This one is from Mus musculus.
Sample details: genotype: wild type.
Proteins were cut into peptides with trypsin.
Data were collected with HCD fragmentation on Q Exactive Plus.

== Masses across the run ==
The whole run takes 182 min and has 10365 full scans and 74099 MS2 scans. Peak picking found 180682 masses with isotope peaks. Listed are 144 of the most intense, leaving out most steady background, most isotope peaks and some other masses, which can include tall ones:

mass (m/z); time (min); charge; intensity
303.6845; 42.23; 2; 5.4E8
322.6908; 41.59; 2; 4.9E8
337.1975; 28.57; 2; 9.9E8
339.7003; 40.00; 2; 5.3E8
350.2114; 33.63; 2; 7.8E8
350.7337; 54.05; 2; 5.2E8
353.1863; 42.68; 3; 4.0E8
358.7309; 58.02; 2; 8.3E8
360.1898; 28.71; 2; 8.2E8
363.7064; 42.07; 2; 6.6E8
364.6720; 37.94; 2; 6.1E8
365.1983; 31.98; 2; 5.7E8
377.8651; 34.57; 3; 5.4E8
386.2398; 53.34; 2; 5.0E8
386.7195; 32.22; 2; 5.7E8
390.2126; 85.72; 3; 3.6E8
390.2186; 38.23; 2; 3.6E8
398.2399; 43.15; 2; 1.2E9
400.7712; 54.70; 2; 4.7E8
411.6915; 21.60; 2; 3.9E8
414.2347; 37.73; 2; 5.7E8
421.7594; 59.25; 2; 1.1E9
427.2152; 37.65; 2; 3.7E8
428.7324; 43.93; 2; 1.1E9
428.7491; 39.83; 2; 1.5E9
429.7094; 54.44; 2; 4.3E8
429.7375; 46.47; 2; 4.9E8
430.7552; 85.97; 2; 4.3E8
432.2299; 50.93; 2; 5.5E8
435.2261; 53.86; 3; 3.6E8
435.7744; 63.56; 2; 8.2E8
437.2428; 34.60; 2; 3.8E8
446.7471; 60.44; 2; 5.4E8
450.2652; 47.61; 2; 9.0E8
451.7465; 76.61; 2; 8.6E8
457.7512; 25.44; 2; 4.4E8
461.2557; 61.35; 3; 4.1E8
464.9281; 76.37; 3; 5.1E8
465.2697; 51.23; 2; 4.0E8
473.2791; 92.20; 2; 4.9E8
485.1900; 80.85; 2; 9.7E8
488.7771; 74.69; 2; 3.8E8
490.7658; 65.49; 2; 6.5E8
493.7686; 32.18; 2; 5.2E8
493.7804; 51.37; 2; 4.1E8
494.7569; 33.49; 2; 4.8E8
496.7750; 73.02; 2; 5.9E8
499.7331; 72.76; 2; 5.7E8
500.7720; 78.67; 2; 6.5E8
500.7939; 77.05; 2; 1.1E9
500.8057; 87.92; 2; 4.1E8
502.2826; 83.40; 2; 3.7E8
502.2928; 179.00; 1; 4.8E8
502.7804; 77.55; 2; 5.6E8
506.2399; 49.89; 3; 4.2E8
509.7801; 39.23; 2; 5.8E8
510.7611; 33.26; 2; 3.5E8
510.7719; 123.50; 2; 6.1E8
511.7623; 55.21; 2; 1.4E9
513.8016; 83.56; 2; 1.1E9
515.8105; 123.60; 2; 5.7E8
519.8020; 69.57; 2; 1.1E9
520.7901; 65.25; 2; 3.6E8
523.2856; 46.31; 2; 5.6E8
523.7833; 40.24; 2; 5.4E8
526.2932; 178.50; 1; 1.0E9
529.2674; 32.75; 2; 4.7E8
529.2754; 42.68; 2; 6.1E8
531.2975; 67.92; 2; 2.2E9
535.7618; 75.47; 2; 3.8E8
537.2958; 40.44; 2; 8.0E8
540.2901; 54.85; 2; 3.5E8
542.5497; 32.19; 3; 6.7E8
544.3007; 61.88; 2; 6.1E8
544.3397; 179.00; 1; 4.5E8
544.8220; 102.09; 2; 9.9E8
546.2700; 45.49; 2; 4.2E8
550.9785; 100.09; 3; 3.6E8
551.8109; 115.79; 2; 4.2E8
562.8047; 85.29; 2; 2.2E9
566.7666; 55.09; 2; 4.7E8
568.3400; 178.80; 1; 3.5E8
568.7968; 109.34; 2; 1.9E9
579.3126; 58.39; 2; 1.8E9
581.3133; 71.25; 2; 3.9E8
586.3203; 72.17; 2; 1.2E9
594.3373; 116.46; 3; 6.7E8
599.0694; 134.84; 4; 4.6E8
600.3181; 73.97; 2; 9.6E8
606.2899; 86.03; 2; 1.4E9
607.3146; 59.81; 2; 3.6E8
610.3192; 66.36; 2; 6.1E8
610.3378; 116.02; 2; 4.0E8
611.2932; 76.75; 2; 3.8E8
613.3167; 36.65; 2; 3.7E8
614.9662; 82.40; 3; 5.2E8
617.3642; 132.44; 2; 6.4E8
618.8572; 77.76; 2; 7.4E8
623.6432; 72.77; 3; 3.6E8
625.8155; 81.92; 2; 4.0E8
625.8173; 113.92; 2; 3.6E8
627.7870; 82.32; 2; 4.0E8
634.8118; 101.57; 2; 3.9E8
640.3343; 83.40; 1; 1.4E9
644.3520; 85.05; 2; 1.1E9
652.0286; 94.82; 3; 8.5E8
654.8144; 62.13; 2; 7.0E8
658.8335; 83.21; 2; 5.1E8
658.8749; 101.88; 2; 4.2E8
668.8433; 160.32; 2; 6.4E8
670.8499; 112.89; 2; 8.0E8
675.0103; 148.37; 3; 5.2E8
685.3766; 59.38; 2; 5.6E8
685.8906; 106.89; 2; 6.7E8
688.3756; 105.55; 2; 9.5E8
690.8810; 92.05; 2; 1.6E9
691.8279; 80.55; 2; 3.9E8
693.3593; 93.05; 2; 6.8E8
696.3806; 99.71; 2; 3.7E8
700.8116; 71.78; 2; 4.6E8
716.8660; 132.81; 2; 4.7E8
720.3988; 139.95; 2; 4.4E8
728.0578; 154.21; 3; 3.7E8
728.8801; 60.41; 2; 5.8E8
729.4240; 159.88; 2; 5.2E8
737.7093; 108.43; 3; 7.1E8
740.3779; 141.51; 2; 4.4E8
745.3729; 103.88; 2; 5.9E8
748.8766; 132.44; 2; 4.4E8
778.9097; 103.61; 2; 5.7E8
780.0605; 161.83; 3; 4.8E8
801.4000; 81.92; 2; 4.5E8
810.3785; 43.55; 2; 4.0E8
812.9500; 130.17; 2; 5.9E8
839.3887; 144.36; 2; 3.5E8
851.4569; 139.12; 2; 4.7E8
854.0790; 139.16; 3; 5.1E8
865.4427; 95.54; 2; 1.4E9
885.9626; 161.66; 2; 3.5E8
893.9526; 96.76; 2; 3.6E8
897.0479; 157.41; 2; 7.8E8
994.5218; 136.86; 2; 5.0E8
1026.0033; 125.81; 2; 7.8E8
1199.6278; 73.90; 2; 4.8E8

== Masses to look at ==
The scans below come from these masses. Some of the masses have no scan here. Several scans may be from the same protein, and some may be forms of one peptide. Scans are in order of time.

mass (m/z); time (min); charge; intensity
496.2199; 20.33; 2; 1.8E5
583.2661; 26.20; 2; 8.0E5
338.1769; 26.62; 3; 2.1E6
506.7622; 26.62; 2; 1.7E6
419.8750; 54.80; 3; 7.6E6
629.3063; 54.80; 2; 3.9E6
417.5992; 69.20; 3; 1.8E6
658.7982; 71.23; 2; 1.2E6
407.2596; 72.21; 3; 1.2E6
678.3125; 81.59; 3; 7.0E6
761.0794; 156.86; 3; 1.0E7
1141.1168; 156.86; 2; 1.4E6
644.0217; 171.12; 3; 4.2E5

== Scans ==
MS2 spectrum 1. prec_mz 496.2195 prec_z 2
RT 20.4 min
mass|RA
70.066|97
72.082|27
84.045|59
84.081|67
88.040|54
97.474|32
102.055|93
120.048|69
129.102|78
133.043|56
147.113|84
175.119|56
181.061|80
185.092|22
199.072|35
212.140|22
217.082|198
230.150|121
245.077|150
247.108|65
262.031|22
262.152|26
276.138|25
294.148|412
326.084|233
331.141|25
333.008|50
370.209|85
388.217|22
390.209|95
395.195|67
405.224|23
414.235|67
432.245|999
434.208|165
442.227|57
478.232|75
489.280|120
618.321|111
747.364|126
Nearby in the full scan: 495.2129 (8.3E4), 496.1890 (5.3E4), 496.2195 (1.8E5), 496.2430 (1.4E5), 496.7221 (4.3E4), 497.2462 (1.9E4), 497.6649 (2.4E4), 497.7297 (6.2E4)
Likeliest peptide: DEEEVQSR 99%
Peak assignments: a2 at 217.082 | b2 at 245.077 | y6 at 747.364 | y4 at 489.280 | y5 at 618.321 | y3 at 390.209 | immonium E at 102.055 | immonium E-H2O at 84.045 | y1 at 175.119 | a1 at 88.040 | immonium V at 72.082 | y2 at 262.152

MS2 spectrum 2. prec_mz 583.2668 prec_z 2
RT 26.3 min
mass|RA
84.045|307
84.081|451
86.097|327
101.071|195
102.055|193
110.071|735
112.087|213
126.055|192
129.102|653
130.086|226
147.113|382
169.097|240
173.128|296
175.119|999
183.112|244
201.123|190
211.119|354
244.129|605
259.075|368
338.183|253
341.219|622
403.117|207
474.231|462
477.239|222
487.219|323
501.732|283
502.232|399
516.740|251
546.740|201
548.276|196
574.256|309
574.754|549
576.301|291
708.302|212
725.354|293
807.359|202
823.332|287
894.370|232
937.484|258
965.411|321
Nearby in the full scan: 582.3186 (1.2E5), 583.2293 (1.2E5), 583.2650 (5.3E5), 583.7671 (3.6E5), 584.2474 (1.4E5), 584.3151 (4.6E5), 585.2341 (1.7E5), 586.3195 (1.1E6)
Likeliest peptide: VTAADC(+57.02)AGASSR 99%
Peak assignments: y1 at 175.119 | TAA internal at 244.129 | precursor-NH3^2 at 574.754 | y10 at 965.411 | precursor-H2O^2 at 574.256 | a2 at 173.128 | y8 at 823.332 | b2-H2O at 183.112 | y9 at 894.370 | y5 at 477.239 | immonium R-NH3 at 112.087 | y7 at 708.302 | y6 at 548.276 | b2 at 201.123

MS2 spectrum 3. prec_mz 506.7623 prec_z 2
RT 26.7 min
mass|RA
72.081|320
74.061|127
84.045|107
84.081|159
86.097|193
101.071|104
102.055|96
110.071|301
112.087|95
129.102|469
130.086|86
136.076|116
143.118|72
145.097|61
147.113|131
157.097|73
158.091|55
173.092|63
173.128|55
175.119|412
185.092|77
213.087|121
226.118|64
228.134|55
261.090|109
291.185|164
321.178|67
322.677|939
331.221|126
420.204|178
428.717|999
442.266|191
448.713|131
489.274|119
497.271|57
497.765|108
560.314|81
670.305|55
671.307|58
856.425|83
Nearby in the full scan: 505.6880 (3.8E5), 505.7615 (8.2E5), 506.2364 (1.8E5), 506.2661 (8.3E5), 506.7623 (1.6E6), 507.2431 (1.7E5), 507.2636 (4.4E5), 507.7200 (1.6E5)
Likeliest peptide: GVPDSPERR 90%
Peak assignments: y7^2 at 428.717 | y5^2 at 322.677 | a2 at 129.102 | y1 at 175.119 | immonium V at 72.081 | y7-NH3^2 at 420.204 | y2 at 331.221 | PD internal at 213.087 | immonium E-H2O at 84.045 | immonium E at 102.055 | immonium R-NH3 at 112.087 | y7 at 856.425 | SP internal at 185.092 | b2 at 157.097 | y1-NH3 at 158.091

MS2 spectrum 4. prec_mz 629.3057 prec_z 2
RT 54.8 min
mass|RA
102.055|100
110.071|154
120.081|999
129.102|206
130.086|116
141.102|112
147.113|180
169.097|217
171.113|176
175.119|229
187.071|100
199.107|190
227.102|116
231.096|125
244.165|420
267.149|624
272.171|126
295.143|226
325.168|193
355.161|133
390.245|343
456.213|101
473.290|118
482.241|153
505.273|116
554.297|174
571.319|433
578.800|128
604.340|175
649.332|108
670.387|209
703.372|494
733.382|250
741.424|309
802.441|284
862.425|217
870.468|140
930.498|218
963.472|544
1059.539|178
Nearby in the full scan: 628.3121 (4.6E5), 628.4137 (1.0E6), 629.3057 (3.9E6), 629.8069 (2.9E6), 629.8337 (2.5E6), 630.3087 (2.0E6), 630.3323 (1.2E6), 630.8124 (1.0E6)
Likeliest peptide: FFTEEVDSRK 90%
Peak assignments: immonium F at 120.081 | a2 at 267.149 | y8 at 963.472 | y3 at 390.245 | y6 at 733.382 | b2 at 295.143 | y7 at 862.425 | y1-H2O at 129.102 | y1 at 147.113 | y5 at 604.340 | y8^2 at 482.241 | TE internal at 231.096 | y1-NH3 at 130.086 | y4 at 505.273 | immonium E at 102.055
Apparently also in the isolation window: TPEQVTEIANR/2 at m/z 629.33, with y1 at 175.119 | b2 at 199.107 | y6 at 703.372 | y7 at 802.441 | y8 at 930.498 | y9 at 1059.539

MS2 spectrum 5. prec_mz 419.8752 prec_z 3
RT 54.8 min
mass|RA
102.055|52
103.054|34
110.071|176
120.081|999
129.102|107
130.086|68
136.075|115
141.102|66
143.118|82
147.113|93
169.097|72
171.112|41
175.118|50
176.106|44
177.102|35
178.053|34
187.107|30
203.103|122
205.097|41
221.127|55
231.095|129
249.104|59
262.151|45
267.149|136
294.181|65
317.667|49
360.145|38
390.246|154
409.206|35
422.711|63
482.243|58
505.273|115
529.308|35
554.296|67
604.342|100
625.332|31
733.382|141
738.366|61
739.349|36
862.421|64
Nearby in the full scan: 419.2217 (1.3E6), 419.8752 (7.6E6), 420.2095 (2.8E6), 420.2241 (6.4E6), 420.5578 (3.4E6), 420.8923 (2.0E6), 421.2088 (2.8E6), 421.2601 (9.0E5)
Same neutral mass as scan 4, in a different charge state and at about the same time. Shared peaks include that scan's y1, y3, y4, y5, y6, y7 and y8^2.
Likeliest peptide: FFTEEVDSRK 99%
Peak assignments: immonium F at 120.081 | y3 at 390.246 | y6 at 733.382 | a2 at 267.149 | TE internal at 231.095 | TE-CO internal at 203.103 | y4 at 505.273 | y1-H2O at 129.102 | y5 at 604.342 | y1 at 147.113 | y1-NH3 at 130.086 | y7 at 862.421 | y7-H2O^2 at 422.711 | y8^2 at 482.243 | immonium E at 102.055

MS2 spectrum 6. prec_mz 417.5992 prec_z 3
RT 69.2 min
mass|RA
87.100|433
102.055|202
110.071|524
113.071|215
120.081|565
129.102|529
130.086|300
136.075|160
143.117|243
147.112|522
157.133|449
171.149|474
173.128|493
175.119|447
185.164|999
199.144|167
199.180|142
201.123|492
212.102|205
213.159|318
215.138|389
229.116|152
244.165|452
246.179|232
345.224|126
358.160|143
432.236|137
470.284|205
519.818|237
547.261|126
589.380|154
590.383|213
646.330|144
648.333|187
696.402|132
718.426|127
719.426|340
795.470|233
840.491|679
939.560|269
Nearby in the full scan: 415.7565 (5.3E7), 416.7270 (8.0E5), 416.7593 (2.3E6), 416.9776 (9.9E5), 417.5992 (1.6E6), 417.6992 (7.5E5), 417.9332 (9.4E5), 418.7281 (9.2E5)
Likeliest peptide: VIVVTIRPEPK 99%
Peak assignments: a2 at 185.164 | y7 at 840.491 | y1-H2O at 129.102 | y1 at 147.112 | y2 at 244.165 | b2 at 213.159 | y1-NH3 at 130.086 | y8 at 939.560 | y9^2 at 519.818 | y8^2 at 470.284 | immonium E at 102.055

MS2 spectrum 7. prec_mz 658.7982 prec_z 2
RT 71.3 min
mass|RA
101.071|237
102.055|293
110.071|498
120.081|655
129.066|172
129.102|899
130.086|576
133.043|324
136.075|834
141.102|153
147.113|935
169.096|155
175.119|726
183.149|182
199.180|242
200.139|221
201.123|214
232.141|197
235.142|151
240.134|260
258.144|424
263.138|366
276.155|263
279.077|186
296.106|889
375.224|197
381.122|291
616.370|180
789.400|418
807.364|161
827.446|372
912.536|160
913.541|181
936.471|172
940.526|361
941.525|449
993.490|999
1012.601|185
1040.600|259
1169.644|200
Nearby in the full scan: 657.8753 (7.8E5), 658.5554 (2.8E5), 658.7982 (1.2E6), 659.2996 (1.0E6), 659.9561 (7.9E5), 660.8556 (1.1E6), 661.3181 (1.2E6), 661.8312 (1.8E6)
Likeliest peptide: C(+57.02)YGFC(+57.02)QQVVR 80% / anything else 20%
Peak assignments: y8 at 993.490 | a2 at 296.106 | immonium Y at 136.075 | y1 at 175.119 | immonium F at 120.081 | y6 at 789.400 | a1 at 133.043 | b3 at 381.122 | immonium Q at 101.071 | y7 at 936.471

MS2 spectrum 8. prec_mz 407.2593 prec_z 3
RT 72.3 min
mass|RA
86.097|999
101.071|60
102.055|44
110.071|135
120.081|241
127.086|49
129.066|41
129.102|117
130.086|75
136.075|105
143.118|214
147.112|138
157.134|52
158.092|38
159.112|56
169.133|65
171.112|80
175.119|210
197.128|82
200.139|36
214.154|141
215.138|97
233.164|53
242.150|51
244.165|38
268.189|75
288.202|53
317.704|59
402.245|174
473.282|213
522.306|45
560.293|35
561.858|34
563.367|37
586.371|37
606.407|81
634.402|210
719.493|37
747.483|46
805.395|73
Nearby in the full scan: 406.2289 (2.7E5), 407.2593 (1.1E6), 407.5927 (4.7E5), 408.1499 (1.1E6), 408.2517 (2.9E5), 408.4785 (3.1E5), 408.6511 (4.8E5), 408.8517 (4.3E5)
Likeliest peptide: PLRPVALAGAVR 99%
Peak assignments: immonium L/I at 86.097 | VA-CO internal at 143.118 | y5 at 473.282 | y1 at 175.119 | b6 at 634.402 | y4 at 402.245 | PV internal at 197.128 | a6 at 606.407 | VA internal at 171.112 | PV-CO internal at 169.133 | AG-CO internal at 101.071 | b6^2 at 317.704 | LAG internal at 242.150 | b7 at 747.483 | AG internal at 129.066 | y1-NH3 at 158.092 | b5 at 563.367 | a7 at 719.493 | y6 at 586.371 | y11^2 at 561.858

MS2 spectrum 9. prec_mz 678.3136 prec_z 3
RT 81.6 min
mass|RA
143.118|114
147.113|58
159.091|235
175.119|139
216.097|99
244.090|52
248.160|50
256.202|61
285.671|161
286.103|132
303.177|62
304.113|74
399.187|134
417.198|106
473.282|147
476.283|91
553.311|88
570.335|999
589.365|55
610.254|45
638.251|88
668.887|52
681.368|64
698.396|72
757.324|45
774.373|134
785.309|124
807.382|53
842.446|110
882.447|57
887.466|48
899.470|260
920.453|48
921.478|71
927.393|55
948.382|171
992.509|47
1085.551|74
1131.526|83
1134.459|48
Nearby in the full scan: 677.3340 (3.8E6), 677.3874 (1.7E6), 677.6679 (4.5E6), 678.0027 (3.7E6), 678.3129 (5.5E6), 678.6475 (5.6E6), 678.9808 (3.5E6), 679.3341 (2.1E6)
Likeliest peptide: NEEQHFYWGGSQPGIQR 99%
Peak assignments: y5 at 570.335 | y9 at 899.470 | immonium W at 159.091 | b7 at 948.382 | y5^2 at 285.671 | y4 at 473.282 | y1 at 175.119 | y8 at 842.446 | a2 at 216.097 | b5 at 638.251 | y5-NH3 at 553.311 | y10 at 1085.551 | y6 at 698.396 | y6-NH3 at 681.368 | y2 at 303.177 | y9-NH3 at 882.447 | b2 at 244.090 | b8 at 1134.459 | a5 at 610.254

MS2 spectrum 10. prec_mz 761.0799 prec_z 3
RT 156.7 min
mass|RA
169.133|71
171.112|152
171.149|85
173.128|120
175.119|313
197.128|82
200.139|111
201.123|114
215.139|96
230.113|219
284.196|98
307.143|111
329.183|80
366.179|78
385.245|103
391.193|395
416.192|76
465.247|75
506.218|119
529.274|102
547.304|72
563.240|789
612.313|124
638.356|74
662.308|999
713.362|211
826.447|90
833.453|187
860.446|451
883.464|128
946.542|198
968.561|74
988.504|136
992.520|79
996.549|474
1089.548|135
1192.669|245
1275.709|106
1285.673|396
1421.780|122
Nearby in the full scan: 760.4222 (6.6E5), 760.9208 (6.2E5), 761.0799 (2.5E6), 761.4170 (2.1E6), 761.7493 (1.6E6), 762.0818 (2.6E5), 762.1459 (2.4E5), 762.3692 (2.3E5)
Likeliest peptide: GLLTFVDHLPVTQVVVGDTN(+0.98)R 98%
Peak assignments: y6 at 662.308 | y5 at 563.240 | b9 at 996.549 | y8 at 860.446 | y12 at 1285.673 | y3 at 391.193 | y1 at 175.119 | b11 at 1192.669 | TQ internal at 230.113 | b2 at 171.112 | y9 at 988.504 | y10 at 1089.548 | b8 at 883.464 | b13 at 1421.780 | VT-CO internal at 173.128 | y4 at 506.218 | VT internal at 201.123 | b12-H2O at 1275.709 | b4 at 385.245 | b3 at 284.196 | LT internal at 215.139 | PV internal at 197.128 | VTQ internal at 329.183 | DHL internal at 366.179 | VDHL internal at 465.247 | b12-H2O^2 at 638.356 | b10^2 at 547.304 | PV-CO internal at 169.133

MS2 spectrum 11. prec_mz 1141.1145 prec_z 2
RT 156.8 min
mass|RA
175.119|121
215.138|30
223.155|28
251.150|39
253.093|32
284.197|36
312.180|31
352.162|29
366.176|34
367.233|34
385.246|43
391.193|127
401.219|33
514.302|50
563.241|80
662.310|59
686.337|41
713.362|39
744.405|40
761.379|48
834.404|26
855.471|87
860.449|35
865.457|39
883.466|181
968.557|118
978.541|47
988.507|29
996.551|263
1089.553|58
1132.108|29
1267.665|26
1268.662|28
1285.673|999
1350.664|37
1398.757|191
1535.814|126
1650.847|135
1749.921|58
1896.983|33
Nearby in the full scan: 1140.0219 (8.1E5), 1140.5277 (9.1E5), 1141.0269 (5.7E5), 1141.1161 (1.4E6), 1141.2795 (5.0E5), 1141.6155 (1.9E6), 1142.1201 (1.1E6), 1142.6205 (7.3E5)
Same neutral mass as scan 10, in a different charge state and at about the same time. Recurring here: that scan's y1, y3, y5, y6, y8, y9, y10 and y12.
Likeliest peptide: GLLTFVDHLPVTQVVVGDTN(+0.98)R 98%
Peak assignments: y12 at 1285.673 | b9 at 996.551 | y13 at 1398.757 | b8 at 883.466 | y15 at 1650.847 | y3 at 391.193 | y14 at 1535.814 | y1 at 175.119 | a9 at 968.557 | a8 at 855.471 | y5 at 563.241 | y6 at 662.310 | y10 at 1089.553 | y16 at 1749.921 | b5-H2O at 514.302 | y7 at 761.379 | b9-H2O at 978.541 | b4 at 385.246 | HL internal at 251.150 | b8-H2O at 865.457 | b3 at 284.197 | y8 at 860.449 | DHL internal at 366.176 | b4-H2O at 367.233 | y17 at 1896.983 | DH internal at 253.093 | LT internal at 215.138 | precursor-H2O^2 at 1132.108 | VDH internal at 352.162 | y9 at 988.507 | HL-CO internal at 223.155 | y12-H2O+i at 1268.662 | y12-H2O at 1267.665

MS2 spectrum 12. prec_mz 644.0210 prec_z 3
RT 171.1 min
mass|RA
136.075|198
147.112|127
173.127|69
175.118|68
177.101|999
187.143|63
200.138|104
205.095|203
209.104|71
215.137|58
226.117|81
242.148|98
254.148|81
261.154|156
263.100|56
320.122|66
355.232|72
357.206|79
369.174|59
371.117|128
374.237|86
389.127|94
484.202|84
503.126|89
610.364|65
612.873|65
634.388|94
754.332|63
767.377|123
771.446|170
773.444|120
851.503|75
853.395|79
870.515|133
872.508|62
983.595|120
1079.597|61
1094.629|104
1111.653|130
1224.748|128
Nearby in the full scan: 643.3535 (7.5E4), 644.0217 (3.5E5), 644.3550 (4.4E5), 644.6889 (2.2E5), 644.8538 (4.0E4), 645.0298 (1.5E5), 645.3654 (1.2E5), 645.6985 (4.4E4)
Likeliest peptide: GFDDGTLLQIVHFLLNK 99%
Peak assignments: a2 at 177.101 | b2 at 205.095 | y6 at 771.446 | y2 at 261.154 | y7 at 870.515 | y9 at 1111.653 | y10 at 1224.748 | y1 at 147.112 | y8 at 983.595 | y9-NH3 at 1094.629 | LQ internal at 242.148 | DDGT internal at 389.127 | y5 at 634.388 | y3 at 374.237 | LLQ internal at 355.232 | b3 at 320.122 | y10^2 at 612.873 | TL-CO internal at 187.143 | TL internal at 215.137 | FD internal at 263.100

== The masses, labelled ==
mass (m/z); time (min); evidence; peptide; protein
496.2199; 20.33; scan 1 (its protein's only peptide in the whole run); DEEEVQSR; Trpm3 (rests on one peptide)
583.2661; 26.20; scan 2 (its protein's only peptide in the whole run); VTAADC(+57.02)AGASSR; Prr36 (rests on one peptide)
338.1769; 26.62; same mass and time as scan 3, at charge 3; GVPDSPERR; Gad1
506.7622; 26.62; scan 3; GVPDSPERR; Gad1
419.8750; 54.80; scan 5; FFTEEVDSRK; Acad9
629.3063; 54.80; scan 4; FFTEEVDSRK; Acad9
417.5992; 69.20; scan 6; VIVVTIRPEPK; Adgrb3
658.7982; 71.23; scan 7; C(+57.02)YGFC(+57.02)QQVVR (uncertain); Slc25a15, if the peptide is right
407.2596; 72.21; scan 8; PLRPVALAGAVR; Hapln4
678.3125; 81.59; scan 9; NEEQHFYWGGSQPGIQR; Cntnap1
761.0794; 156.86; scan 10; GLLTFVDHLPVTQVVVGDTN(+0.98)R; Cntnap1
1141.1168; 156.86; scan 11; GLLTFVDHLPVTQVVVGDTN(+0.98)R; Cntnap1
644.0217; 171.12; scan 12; GFDDGTLLQIVHFLLNK; Mrps30

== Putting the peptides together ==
- Scans 9, 10 and 11: 2 peptides of Contactin-associated protein 1 (Cntnap1, O54991). These scans cover residues 699-715 and 745-765 of its 1385 residues.